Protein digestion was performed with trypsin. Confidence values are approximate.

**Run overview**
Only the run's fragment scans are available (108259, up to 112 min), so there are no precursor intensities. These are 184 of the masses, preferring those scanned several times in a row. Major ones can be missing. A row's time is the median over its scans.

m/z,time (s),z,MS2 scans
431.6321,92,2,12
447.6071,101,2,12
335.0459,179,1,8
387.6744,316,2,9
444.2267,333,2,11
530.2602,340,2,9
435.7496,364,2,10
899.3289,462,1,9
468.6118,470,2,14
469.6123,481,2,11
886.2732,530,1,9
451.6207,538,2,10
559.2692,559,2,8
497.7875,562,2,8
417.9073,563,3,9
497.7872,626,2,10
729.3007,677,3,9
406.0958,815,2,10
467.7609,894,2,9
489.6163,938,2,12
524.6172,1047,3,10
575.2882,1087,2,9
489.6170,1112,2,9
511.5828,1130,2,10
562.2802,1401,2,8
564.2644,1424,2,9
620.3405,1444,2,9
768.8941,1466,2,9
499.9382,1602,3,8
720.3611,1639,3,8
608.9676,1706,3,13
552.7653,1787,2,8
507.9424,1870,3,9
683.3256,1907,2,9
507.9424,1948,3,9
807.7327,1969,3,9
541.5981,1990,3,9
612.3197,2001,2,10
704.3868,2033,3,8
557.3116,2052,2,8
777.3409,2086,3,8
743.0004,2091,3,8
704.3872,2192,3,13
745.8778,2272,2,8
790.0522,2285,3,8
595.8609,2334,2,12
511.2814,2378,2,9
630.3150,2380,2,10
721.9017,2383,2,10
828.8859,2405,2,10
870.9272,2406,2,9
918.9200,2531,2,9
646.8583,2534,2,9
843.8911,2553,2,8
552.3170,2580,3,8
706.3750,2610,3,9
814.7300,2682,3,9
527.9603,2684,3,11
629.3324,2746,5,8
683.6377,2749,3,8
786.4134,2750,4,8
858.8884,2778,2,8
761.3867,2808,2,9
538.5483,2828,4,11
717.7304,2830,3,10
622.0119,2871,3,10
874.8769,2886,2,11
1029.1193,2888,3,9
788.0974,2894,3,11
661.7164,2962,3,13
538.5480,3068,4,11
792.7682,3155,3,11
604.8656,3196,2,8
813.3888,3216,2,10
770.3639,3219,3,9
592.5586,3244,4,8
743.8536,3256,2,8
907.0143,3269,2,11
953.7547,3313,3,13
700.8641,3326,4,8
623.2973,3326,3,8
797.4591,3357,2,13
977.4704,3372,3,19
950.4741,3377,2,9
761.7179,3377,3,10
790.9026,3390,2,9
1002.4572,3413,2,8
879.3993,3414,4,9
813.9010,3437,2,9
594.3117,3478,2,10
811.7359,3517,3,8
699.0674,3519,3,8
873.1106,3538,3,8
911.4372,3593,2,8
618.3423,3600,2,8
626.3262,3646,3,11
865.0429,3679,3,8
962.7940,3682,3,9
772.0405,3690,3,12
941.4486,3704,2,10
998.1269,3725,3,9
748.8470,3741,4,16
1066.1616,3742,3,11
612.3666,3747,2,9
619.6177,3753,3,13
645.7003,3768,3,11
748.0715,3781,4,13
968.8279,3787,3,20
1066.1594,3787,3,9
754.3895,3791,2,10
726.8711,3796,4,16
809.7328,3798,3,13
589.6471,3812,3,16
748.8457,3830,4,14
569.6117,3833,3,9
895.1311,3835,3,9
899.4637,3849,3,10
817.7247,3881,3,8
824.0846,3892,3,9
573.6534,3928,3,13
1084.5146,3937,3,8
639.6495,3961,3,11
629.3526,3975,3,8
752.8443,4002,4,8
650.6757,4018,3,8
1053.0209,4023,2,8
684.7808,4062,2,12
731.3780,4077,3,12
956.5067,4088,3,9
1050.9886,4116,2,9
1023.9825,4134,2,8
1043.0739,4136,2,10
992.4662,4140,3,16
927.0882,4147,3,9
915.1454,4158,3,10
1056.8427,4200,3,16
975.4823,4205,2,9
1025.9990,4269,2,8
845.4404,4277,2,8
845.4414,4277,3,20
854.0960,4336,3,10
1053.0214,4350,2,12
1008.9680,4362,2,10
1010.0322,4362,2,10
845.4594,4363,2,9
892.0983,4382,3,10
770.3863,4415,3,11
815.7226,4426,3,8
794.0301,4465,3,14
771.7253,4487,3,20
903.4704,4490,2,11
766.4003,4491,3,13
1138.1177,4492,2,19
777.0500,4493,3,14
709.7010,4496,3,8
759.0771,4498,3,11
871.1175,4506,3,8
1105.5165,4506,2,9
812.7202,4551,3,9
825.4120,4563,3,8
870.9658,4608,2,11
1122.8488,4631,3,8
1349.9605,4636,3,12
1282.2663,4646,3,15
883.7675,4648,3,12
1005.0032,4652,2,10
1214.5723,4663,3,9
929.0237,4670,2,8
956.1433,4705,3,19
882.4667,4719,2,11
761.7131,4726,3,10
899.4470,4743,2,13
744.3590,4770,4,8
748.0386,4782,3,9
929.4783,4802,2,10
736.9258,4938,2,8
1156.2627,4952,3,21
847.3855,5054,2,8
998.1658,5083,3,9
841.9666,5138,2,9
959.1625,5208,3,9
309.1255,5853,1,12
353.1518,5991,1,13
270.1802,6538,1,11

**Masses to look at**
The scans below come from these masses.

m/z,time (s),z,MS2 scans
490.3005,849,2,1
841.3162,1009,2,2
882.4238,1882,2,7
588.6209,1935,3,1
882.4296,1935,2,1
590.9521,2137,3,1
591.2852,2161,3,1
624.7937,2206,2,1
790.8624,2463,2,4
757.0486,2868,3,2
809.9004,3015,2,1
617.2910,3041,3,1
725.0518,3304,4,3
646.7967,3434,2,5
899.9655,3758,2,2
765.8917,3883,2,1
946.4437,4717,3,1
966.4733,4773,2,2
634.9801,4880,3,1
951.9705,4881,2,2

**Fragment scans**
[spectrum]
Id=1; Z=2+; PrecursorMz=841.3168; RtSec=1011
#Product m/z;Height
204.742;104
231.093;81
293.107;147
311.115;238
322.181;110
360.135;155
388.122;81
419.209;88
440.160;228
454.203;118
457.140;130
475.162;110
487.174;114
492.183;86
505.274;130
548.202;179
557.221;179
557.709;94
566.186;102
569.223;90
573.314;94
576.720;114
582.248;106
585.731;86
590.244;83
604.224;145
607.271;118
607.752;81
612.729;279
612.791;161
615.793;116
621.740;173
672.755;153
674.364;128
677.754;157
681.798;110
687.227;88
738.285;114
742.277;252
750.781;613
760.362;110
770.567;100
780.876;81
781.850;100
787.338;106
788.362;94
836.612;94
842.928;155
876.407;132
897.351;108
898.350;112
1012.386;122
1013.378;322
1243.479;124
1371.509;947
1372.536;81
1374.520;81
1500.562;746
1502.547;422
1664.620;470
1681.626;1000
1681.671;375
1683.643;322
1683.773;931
Peaks accounted for: 440.160 = y(3), 475.162 = internal-EEDT, 557.221 = b(10) 2+, 582.248 = b(5), 612.729 = b(11)-H2O 2+, 621.740 = b(11) 2+, 750.781 = b(13) 2+, 897.351 = b(8), 898.350 = b(8) iso1, 1012.386 = b(9), 1371.509 = b(12), 1500.562 = b(13), 1681.626 = p
First choice: SDIHEGEEDTEEEY (85%)

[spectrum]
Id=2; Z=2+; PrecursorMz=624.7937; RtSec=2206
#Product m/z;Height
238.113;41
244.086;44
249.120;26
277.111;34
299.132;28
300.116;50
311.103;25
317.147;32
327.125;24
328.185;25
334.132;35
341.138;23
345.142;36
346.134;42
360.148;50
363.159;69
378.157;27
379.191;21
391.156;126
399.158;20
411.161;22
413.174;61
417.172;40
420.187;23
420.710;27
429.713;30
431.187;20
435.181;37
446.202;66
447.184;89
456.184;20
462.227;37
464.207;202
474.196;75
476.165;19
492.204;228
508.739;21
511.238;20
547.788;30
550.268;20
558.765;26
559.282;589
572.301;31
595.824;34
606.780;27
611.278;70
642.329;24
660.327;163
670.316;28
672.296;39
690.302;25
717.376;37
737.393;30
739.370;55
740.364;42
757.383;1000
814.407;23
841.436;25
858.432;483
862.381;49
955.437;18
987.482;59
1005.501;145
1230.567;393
Peaks accounted for: 244.086 = b(3), 249.120 = internal-FT, 379.191 = y(6) 2+, 391.156 = b(4), 420.710 = y(7)-H2O 2+, 429.713 = y(7) 2+, 435.181 = internal-GEFT, 462.227 = y(3), 464.207 = a(5), 474.196 = b(5)-H2O, 492.204 = b(5), 558.765 = y(9)-H2O 2+, 559.282 = y(4), 611.278 = internal-PTPWE, 642.329 = y(5)-H2O, 660.327 = y(5), 672.296 = b(7)-H2O, 690.302 = b(7), 739.370 = y(6)-H2O, 740.364 = y(6)-NH3, 757.383 = y(6), 858.432 = y(7), 955.437 = b(9)-H2O, 987.482 = y(8)-H2O, 1005.501 = y(8)
First choice: GGEFTPTPWEK (99%)

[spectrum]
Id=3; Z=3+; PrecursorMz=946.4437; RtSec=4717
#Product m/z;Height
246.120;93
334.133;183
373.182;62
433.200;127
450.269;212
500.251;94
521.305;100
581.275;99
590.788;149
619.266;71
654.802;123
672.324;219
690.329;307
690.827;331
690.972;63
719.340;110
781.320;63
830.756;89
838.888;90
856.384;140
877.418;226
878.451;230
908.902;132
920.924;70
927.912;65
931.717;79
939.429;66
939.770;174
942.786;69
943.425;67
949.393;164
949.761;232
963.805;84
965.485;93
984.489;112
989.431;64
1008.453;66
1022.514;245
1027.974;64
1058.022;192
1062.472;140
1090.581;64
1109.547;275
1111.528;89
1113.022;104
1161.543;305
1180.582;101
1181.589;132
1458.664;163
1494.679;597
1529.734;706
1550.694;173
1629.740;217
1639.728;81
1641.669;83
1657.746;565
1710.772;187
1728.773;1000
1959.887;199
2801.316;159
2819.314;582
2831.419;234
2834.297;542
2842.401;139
Peaks accounted for: 450.269 = y(4), 521.305 = y(5), 590.788 = y(12) 2+, 672.324 = y(13) 2+, 838.888 = y(16) 2+, 877.418 = b(8), 878.451 = y(8), 965.485 = y(9), 1022.514 = y(10), 1062.472 = b(10), 1109.547 = y(11), 1113.022 = y(21) 2+, 1161.543 = b(11), 1180.582 = y(12), 1181.589 = y(12) iso1, 1458.664 = y(14), 1494.679 = b(14), 1629.740 = a(15), 1639.728 = b(15)-H2O, 1657.746 = b(15), 1710.772 = b(16)-H2O, 1728.773 = b(16), 1959.887 = b(19)
First choice: EGLAQNYTGQVFADYASGSLDEAGFVK (70%); alternatively EGIAQNYTGQVFADYASGSLDEAGFVK (25%)
These differ only by I and L, which have the same mass.

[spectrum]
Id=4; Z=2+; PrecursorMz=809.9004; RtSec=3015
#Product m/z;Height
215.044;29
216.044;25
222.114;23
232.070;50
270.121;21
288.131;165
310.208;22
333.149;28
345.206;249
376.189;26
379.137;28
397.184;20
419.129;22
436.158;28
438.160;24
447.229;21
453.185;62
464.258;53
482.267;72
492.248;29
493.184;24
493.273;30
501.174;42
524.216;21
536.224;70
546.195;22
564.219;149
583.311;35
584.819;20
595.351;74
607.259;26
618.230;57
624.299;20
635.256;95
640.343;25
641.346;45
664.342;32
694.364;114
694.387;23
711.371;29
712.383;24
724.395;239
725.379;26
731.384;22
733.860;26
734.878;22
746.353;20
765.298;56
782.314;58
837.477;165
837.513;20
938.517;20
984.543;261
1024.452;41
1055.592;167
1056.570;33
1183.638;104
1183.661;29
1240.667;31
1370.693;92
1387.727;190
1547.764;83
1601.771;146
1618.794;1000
Peaks accounted for: 232.070 = b(2), 345.206 = y(3), 379.137 = b(3), 436.158 = b(4), 464.258 = y(4)-H2O, 482.267 = y(4), 493.184 = internal-C(cam)FGQ, 493.273 = internal-LELH, 536.224 = a(5), 564.219 = b(5), 583.311 = y(10)-H2O 2+, 595.351 = y(5), 607.259 = a(6), 618.230 = b(6)-NH3, 635.256 = b(6), 694.364 = y(12) 2+, 724.395 = y(6), 765.298 = b(7)-NH3, 782.314 = b(7), 837.477 = y(7), 984.543 = y(8), 1024.452 = b(9), 1055.592 = y(9), 1183.638 = y(10), 1240.667 = y(11), 1370.693 = y(12)-NH3, 1387.727 = y(12), 1547.764 = y(13), 1618.794 = p
First choice: AC(cam)FGQAFLELHPTK (99%)

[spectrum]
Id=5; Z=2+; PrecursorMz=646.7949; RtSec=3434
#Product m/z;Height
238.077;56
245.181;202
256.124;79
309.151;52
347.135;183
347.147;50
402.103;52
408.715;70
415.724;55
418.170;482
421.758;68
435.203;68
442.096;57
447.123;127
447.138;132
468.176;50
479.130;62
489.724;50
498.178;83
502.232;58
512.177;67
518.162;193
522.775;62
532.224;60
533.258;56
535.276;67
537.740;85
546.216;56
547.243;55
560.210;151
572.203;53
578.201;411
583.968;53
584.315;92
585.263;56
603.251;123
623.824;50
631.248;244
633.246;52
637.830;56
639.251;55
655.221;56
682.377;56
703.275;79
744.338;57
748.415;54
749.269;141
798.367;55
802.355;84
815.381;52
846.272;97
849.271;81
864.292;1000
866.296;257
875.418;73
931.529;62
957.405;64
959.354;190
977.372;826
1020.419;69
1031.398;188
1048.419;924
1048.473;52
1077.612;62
Peaks accounted for: 245.181 = y(2), 347.135 = b(3), 418.170 = b(4), 447.123 = internal-C(cam)GND, 578.201 = b(5), 749.269 = b(7), 846.272 = b(8)-H2O, 864.292 = b(8), 875.418 = y(8), 959.354 = b(9)-H2O, 977.372 = b(9), 1020.419 = a(10), 1031.398 = b(10)-NH3, 1048.419 = b(10)
First choice: SC(cam)VAC(cam)GNDIALI (99%)

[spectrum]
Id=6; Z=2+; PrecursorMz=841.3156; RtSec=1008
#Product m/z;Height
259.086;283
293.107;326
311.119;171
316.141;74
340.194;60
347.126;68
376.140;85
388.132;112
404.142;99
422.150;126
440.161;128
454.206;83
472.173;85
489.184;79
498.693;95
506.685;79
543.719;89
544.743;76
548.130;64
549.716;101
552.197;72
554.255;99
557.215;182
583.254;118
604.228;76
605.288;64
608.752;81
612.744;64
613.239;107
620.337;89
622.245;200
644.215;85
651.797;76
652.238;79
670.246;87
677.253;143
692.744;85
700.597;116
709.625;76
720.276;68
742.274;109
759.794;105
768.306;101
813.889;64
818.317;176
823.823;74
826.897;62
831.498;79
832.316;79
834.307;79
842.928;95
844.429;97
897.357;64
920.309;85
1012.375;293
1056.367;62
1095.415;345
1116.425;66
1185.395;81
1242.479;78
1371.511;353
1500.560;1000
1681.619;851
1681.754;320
The same precursor as scan 1 and at about the same time. Shared peaks include that scan's b(8), b(9), b(10) 2+, b(12), b(13) and y(3).
Peaks accounted for: 293.107 = y(2)-H2O, 311.119 = y(2), 388.132 = internal-EEE, 422.150 = y(3)-H2O, 440.161 = y(3), 506.685 = b(9) 2+, 557.215 = b(10) 2+, 612.744 = b(11)-H2O 2+, 652.238 = y(5)-H2O, 670.246 = y(5), 677.253 = b(12)-H2O 2+, 768.306 = b(7), 832.316 = p-H2O 2+, 897.357 = b(8), 1012.375 = b(9), 1095.415 = b(10)-H2O, 1242.479 = b(11), 1371.511 = b(12), 1500.560 = b(13), 1681.619 = p
First choice: SDIHEGEEDTEEEY (95%)

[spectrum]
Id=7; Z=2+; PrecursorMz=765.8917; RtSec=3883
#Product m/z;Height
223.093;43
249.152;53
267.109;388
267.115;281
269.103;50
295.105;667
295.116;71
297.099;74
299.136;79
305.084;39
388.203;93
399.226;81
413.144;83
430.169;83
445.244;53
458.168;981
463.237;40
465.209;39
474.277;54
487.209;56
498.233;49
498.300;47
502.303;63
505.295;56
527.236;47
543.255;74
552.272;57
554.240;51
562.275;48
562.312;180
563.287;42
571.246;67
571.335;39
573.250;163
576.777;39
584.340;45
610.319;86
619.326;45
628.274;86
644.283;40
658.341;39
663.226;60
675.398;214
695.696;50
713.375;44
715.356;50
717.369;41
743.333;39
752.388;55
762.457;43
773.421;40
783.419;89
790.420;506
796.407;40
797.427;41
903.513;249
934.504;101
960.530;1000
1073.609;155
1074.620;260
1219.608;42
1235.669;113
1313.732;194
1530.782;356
Peaks accounted for: 267.115 = a(2), 295.116 = b(2), 430.169 = a(3), 458.168 = b(3), 505.295 = y(5), 543.255 = a(4), 562.312 = y(6), 571.246 = b(4), 610.319 = y(12)-NH3 2+, 628.274 = b(5), 675.398 = y(7), 790.420 = y(8), 903.513 = y(9), 960.530 = y(10), 1073.609 = y(11), 1530.782 = p
First choice: MYYIGIDLGTSAVK (99%)

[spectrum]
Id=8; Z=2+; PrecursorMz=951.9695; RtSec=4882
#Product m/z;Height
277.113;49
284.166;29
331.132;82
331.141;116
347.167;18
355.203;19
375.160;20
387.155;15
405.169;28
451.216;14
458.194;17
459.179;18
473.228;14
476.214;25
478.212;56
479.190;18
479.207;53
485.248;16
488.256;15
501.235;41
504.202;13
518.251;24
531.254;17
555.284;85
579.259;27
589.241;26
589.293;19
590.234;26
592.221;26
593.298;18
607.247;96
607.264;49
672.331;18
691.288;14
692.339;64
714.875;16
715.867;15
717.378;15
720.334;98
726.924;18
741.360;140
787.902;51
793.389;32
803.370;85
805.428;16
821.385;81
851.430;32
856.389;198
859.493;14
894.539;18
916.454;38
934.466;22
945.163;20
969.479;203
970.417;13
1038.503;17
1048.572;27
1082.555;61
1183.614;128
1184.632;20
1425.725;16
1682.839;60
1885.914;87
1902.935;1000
Peaks accounted for: 284.166 = y(2), 331.141 = b(3), 347.167 = internal-AQF, 355.203 = y(3), 476.214 = internal-AQFE, 478.212 = b(4), 485.248 = y(8) 2+, 555.284 = y(5), 579.259 = a(5), 589.241 = b(5)-H2O, 590.234 = b(5)-NH3, 607.247 = b(5), 692.339 = a(6), 720.334 = b(6), 741.360 = y(6), 793.389 = a(7), 803.370 = b(7)-H2O, 821.385 = b(7), 856.389 = y(7), 916.454 = b(8)-H2O, 934.466 = b(8), 969.479 = y(8), 1082.555 = y(9), 1183.614 = y(10), 1425.725 = y(12), 1682.839 = y(14)-H2O, 1902.935 = p
First choice: MAQFELTLLDWAEAHK (99%)

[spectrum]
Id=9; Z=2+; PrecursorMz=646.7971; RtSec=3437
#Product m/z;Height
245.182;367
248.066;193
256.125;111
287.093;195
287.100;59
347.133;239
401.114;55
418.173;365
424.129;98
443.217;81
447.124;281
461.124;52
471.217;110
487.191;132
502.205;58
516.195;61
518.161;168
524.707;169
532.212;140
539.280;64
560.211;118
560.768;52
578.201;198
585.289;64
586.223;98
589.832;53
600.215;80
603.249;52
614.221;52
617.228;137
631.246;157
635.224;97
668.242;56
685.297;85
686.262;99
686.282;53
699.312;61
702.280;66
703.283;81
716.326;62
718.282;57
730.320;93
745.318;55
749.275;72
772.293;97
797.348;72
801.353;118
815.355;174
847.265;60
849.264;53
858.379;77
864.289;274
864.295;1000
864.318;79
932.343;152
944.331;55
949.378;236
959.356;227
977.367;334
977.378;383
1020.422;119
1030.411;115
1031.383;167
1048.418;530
The same precursor as scan 5 and at about the same time. Recurring here: scan 5's b(3), b(4), b(5), b(7), b(8), b(9), b(10) and y(2).
Peaks accounted for: 245.182 = y(2), 248.066 = b(2), 347.133 = b(3), 418.173 = b(4), 447.124 = internal-C(cam)GND, 578.201 = b(5), 617.228 = b(6)-H2O, 635.224 = b(6), 749.275 = b(7), 847.265 = b(8)-NH3, 864.295 = b(8), 949.378 = a(9), 959.356 = b(9)-H2O, 977.378 = b(9), 1020.422 = a(10), 1030.411 = b(10)-H2O, 1031.383 = b(10)-NH3, 1048.418 = b(10)
First choice: SC(cam)VAC(cam)GNDIALI (99%)

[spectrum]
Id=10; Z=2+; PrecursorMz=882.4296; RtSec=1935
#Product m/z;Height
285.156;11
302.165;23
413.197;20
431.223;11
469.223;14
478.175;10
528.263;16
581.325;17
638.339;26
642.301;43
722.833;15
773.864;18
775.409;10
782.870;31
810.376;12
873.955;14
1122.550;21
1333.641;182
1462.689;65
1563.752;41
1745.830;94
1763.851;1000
Peaks accounted for: 302.165 = b(3), 413.197 = b(4)-H2O, 528.263 = b(5), 581.325 = y(5), 638.339 = y(6), 642.301 = b(6), 722.833 = y(13)-H2O 2+, 773.864 = y(14)-NH3 2+, 775.409 = y(7), 1122.550 = y(10), 1333.641 = y(12), 1462.689 = y(13), 1563.752 = y(14), 1763.851 = p
First choice: SLTEPNPSYHGVSFTK (99%)

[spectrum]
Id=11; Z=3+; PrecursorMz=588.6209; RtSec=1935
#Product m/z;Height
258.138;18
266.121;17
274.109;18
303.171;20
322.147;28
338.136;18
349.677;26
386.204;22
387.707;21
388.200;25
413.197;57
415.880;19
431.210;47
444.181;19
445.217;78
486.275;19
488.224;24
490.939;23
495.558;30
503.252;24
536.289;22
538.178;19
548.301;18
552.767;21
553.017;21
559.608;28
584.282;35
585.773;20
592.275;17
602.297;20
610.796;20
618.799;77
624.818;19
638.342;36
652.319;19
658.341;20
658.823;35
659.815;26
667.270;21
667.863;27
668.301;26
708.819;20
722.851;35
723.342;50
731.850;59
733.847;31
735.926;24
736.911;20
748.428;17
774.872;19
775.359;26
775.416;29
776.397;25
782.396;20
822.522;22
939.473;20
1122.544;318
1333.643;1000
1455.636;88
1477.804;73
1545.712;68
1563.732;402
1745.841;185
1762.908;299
The same neutral mass as scan 10, at another charge and at about the same time. The peaks in common include that scan's y(6), y(7), y(10), y(12) and y(14).
Peaks accounted for: 388.200 = y(7) 2+, 413.197 = b(4)-H2O, 431.210 = b(4), 552.767 = y(10)-H2O 2+, 559.608 = y(15) 3+, 592.275 = b(11) 2+, 618.799 = y(11) 2+, 638.342 = y(6), 658.823 = y(12)-NH3 2+, 722.851 = y(13)-H2O 2+, 723.342 = y(13)-NH3 2+, 731.850 = y(13) 2+, 775.416 = y(7), 1122.544 = y(10), 1333.643 = y(12), 1545.712 = y(14)-H2O, 1563.732 = y(14)
First choice: SLTEPNPSYHGVSFTK (99%)

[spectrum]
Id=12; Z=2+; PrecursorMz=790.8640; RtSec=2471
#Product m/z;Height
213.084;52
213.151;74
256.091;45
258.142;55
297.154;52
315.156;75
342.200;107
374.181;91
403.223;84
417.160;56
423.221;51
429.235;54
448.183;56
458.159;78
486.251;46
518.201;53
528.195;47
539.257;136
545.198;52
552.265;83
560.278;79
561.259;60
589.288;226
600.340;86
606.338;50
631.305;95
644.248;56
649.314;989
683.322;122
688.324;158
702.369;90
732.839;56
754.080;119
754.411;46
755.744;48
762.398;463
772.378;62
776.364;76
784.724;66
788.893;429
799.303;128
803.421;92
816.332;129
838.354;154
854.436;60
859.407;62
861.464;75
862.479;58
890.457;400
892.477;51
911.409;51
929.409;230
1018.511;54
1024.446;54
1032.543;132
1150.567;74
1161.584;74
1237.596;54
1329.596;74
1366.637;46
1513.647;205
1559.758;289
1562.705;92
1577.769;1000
Peaks accounted for: 258.142 = y(2)-H2O, 417.160 = b(4), 423.221 = y(3), 528.195 = b(5)-H2O, 552.265 = y(4), 631.305 = y(5)-H2O, 649.314 = y(5), 762.398 = y(6), 799.303 = b(8)-NH3, 816.332 = b(8), 861.464 = y(7), 911.409 = b(9)-H2O, 929.409 = b(9), 1161.584 = y(10)
First choice: ATDEEGNVLPEFEK as its M+3 isotope (99%)

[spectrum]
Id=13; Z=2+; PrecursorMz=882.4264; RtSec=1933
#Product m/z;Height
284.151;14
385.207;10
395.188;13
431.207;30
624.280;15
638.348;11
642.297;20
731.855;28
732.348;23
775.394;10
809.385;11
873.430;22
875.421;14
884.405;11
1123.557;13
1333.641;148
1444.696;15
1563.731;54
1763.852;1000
Same neutral mass as scan 11, in a different charge state and at about the same time. The peaks in common include scan 11's b(4), y(6), y(12), y(13) 2+ and y(14).
Peaks accounted for: 431.207 = b(4), 638.348 = y(6), 642.297 = b(6), 731.855 = y(13) 2+, 775.394 = y(7), 809.385 = b(15) 2+, 873.430 = p-H2O 2+, 1333.641 = y(12), 1444.696 = y(13)-H2O, 1563.731 = y(14), 1763.852 = p
First choice: SLTEPNPSYHGVSFTK (90%)

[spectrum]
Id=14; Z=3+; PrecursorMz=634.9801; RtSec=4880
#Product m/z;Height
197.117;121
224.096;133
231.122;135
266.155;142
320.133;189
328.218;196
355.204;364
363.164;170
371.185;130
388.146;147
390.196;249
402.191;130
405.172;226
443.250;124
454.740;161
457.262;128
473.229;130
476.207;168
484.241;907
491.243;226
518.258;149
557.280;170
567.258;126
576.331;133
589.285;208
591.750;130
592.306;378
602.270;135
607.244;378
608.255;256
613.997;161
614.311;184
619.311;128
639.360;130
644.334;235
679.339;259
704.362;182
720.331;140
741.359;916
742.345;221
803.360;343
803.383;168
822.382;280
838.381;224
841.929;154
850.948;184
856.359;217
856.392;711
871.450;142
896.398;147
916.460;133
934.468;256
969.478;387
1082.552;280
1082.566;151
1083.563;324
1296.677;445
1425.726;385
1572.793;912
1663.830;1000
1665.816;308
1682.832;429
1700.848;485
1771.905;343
Same neutral mass as scan 8, in a different charge state and at about the same time. Recurring here: that scan's b(6), b(8), y(3), y(6), y(7), y(8), y(9) and y(12).
Peaks accounted for: 328.218 = internal-LTL, 355.204 = y(3), 371.185 = y(6) 2+, 405.172 = internal-QFE, 443.250 = internal-TLLD, 457.262 = internal-ELTL, 484.241 = y(4), 491.243 = internal-FELT, 518.258 = internal-QFEL, 592.306 = y(10) 2+, 607.244 = b(5), 704.362 = y(12)-H2O 2+, 720.331 = b(6), 741.359 = y(6), 803.383 = b(7)-H2O, 838.381 = y(7)-H2O, 841.929 = y(14)-H2O 2+, 850.948 = y(14) 2+, 856.392 = y(7), 916.460 = b(8)-H2O, 934.468 = b(8), 969.478 = y(8), 1082.566 = y(9), 1296.677 = y(11), 1425.726 = y(12), 1572.793 = y(13), 1682.832 = y(14)-H2O, 1700.848 = y(14), 1771.905 = y(15)
First choice: MAQFELTLLDWAEAHK (99%)

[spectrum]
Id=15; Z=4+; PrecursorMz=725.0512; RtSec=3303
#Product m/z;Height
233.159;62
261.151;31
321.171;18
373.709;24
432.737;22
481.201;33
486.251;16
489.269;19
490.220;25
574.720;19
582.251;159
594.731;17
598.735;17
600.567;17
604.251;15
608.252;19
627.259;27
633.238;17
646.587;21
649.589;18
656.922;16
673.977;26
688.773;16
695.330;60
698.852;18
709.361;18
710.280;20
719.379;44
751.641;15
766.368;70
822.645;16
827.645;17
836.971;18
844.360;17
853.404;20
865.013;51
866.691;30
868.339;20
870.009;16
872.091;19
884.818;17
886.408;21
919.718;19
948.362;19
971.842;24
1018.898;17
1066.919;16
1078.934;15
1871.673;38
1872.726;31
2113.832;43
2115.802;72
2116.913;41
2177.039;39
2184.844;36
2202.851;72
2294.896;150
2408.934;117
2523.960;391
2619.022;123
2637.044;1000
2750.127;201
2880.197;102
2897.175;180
Peaks accounted for: no ion series assigned
First choice: no confident match

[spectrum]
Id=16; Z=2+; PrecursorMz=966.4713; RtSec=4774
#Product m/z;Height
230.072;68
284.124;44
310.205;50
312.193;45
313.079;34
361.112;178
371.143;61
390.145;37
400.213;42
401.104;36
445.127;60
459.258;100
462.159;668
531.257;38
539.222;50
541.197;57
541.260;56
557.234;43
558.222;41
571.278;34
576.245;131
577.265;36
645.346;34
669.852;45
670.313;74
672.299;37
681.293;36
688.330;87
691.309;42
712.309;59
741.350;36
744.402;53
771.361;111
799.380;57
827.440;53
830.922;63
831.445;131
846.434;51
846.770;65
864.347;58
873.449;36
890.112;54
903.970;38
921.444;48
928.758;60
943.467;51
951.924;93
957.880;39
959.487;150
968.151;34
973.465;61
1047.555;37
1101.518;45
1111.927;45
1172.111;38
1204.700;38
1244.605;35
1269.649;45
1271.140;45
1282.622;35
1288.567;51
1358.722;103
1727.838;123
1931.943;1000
Peaks accounted for: 557.234 = b(5)-H2O, 670.313 = b(6)-H2O, 688.330 = b(6), 741.350 = b(7)-H2O, 744.402 = y(7), 831.445 = y(8), 959.487 = y(9), 973.465 = b(9), 1101.518 = b(10), 1244.605 = y(12), 1931.943 = p
First choice: SWDSVLADVQSGIDRVNA (60%)

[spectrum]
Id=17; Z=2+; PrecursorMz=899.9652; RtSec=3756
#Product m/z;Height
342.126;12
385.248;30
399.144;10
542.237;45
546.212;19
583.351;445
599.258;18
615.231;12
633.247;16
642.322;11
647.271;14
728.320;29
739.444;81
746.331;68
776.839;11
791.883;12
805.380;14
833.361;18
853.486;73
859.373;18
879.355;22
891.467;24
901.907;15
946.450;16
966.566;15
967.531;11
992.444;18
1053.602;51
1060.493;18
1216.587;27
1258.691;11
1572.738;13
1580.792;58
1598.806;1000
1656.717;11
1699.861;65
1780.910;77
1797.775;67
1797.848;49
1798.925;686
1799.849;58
Peaks accounted for: no ion series assigned
First choice: none found

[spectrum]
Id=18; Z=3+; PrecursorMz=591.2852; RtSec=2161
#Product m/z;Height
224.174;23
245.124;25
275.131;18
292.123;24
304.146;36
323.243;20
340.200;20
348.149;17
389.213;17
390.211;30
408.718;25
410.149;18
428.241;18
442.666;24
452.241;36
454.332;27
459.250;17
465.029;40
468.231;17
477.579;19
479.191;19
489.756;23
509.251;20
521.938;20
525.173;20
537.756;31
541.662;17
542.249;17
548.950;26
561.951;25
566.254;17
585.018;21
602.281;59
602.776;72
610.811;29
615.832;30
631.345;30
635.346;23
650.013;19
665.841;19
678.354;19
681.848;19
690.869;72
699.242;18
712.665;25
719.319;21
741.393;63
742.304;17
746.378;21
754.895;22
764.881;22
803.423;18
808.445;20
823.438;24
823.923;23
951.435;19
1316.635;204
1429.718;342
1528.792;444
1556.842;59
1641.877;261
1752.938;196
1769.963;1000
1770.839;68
Peaks accounted for: 615.832 = y(11) 2+, 746.378 = y(13)-NH3 2+, 754.895 = y(13) 2+, 803.423 = y(7)
First choice: DFDYDKALEGNDKLK as its M+1 isotope (45%)

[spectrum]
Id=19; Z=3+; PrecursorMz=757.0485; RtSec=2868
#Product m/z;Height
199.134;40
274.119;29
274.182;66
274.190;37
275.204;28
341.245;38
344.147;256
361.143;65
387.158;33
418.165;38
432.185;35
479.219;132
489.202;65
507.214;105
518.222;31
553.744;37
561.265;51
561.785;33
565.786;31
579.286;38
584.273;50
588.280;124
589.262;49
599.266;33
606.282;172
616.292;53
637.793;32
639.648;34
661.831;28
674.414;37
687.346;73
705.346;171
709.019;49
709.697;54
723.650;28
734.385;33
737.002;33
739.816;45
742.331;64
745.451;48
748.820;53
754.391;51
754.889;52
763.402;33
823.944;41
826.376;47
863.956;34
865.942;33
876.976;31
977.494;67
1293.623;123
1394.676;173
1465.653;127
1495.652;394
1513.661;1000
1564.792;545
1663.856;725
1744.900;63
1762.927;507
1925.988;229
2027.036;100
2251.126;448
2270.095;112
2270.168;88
Peaks accounted for: 275.204 = y(2), 479.219 = a(5), 489.202 = b(5)-H2O, 507.214 = b(5), 561.785 = y(10) 2+, 588.280 = b(6)-H2O, 589.262 = b(6)-NH3, 606.282 = b(6), 674.414 = y(6), 687.346 = b(7)-H2O, 705.346 = b(7), 745.451 = y(7), 754.391 = y(14) 2+, 754.889 = y(14) 2+ iso1, 1293.623 = y(12), 1394.676 = y(13), 1564.792 = y(15), 1663.856 = y(16), 1744.900 = y(17)-H2O, 1762.927 = y(17), 1925.988 = y(18), 2027.036 = y(19)
First choice: GANTYVVGITGNFDDAQTAVKK (99%)

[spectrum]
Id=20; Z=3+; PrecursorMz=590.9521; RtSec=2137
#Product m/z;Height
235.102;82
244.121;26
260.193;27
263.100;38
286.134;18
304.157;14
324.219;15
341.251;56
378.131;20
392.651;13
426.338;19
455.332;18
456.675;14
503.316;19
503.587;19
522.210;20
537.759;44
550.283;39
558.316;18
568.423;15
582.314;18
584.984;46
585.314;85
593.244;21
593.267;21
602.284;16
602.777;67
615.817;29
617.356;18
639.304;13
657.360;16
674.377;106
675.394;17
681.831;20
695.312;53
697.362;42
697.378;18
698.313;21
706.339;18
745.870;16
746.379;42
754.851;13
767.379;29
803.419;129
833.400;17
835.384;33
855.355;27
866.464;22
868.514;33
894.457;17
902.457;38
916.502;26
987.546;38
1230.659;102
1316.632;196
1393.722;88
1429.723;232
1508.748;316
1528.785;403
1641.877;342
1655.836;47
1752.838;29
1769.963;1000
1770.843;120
Peaks accounted for: 235.102 = a(2), 260.193 = y(2), 263.100 = b(2), 378.131 = b(3), 392.651 = b(6) 2+, 503.316 = y(4), 503.587 = y(13) 3+, 558.316 = y(10) 2+, 617.356 = y(5), 657.360 = y(6)-NH3, 674.377 = y(6), 697.362 = y(12) 2+, 745.870 = y(13)-H2O 2+, 803.419 = y(7), 855.355 = b(7), 916.502 = y(8), 987.546 = y(9), 1230.659 = y(11), 1393.722 = y(12), 1508.748 = y(13), 1655.836 = y(14), 1770.843 = p
First choice: DFDYDKALEGNDKLK (99%)

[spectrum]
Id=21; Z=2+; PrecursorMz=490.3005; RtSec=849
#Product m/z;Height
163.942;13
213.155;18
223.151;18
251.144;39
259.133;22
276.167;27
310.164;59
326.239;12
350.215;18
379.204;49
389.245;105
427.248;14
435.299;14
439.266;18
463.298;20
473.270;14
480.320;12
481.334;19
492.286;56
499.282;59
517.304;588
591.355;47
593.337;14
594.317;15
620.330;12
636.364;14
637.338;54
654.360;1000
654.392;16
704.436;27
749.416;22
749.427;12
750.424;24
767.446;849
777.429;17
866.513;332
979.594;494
Peaks accounted for: 213.155 = b(2), 223.151 = b(4)-H2O 2+, 259.133 = y(2)-NH3, 276.167 = y(2), 326.239 = b(3), 350.215 = internal-VLH, 379.204 = internal-LHQ, 389.245 = y(3), 463.298 = b(4), 492.286 = internal-LHQL, 517.304 = y(4), 591.355 = b(5), 637.338 = y(5)-NH3, 654.360 = y(5), 704.436 = b(6), 749.427 = y(6)-H2O, 750.424 = y(6)-NH3, 767.446 = y(6), 866.513 = y(7), 979.594 = p
First choice: LVLHQLTR (99%)

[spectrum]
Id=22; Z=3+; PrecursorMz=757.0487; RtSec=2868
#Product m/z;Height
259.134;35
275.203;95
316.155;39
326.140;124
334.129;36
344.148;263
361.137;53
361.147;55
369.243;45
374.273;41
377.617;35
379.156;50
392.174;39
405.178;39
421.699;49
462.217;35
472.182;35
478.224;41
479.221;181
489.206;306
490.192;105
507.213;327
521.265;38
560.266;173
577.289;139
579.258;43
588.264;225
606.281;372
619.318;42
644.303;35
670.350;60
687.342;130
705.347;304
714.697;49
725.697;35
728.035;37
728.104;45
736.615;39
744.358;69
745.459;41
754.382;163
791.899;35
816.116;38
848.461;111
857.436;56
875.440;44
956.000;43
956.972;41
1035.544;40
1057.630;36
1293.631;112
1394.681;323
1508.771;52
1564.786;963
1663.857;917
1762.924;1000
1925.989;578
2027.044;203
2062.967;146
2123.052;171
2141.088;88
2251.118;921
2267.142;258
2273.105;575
Same precursor as scan 19 and at about the same time. The peaks in common include that scan's y(12), y(13), y(14) 2+, y(15), y(16), y(17), y(18) and y(19).
Peaks accounted for: 275.203 = y(2), 326.140 = b(4)-H2O, 344.148 = b(4), 361.147 = internal-NTY-H2O, 374.273 = y(3), 379.156 = internal-NTY, 478.224 = internal-NTYV, 479.221 = a(5), 489.206 = b(5)-H2O, 490.192 = b(5)-NH3, 507.213 = b(5), 588.264 = b(6)-H2O, 606.281 = b(6), 687.342 = b(7)-H2O, 705.347 = b(7), 744.358 = b(8)-H2O, 745.459 = y(7), 754.382 = y(14) 2+, 857.436 = b(9)-H2O, 875.440 = b(9), 1293.631 = y(12), 1394.681 = y(13), 1564.786 = y(15), 1663.857 = y(16), 1762.924 = y(17), 1925.989 = y(18), 2027.044 = y(19), 2123.052 = b(21), 2141.088 = y(20)
First choice: GANTYVVGITGNFDDAQTAVKK (99%)

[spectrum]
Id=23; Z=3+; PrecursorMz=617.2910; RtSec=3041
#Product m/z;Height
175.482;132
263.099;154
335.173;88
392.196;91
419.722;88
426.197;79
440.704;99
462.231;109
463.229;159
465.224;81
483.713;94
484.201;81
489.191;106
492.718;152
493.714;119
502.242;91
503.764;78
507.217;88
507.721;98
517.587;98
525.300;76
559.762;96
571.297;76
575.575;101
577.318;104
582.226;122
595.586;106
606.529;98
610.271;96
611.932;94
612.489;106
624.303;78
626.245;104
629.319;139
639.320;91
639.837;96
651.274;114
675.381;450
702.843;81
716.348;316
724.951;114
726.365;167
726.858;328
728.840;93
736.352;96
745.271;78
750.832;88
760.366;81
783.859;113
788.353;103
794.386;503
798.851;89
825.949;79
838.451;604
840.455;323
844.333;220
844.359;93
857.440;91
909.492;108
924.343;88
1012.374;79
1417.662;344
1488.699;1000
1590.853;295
Peaks accounted for: 263.099 = b(2), 335.173 = y(3), 419.722 = y(7) 2+, 463.229 = y(4), 503.764 = y(9) 2+, 629.319 = y(11) 2+, 675.381 = y(6), 794.386 = y(14) 2+, 838.451 = y(7), 844.333 = b(7), 1417.662 = y(12), 1488.699 = y(13)
First choice: DFVAC(cam)HNPAYVIQGMK (99%)

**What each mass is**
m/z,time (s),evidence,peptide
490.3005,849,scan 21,LVLHQLTR
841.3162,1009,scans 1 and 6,SDIHEGEEDTEEEY
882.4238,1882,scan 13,SLTEPNPSYHGVSFTK
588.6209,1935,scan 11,SLTEPNPSYHGVSFTK
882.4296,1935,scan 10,SLTEPNPSYHGVSFTK
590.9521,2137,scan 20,DFDYDKALEGNDKLK
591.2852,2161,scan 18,DFDYDKALEGNDKLK as its M+1 isotope (only a guess)
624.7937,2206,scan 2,GGEFTPTPWEK
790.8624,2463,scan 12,ATDEEGNVLPEFEK as its M+3 isotope
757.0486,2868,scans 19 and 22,GANTYVVGITGNFDDAQTAVKK
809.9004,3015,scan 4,AC(cam)FGQAFLELHPTK
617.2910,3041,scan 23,DFVAC(cam)HNPAYVIQGMK
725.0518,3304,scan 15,unknown
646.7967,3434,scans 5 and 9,SC(cam)VAC(cam)GNDIALI
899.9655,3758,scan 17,unknown
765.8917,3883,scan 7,MYYIGIDLGTSAVK
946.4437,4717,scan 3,EGLAQNYTGQVFADYASGSLDEAGFVK (I or L uncertain)
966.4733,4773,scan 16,SWDSVLADVQSGIDRVNA (uncertain)
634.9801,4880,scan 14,MAQFELTLLDWAEAHK
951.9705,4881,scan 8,MAQFELTLLDWAEAHK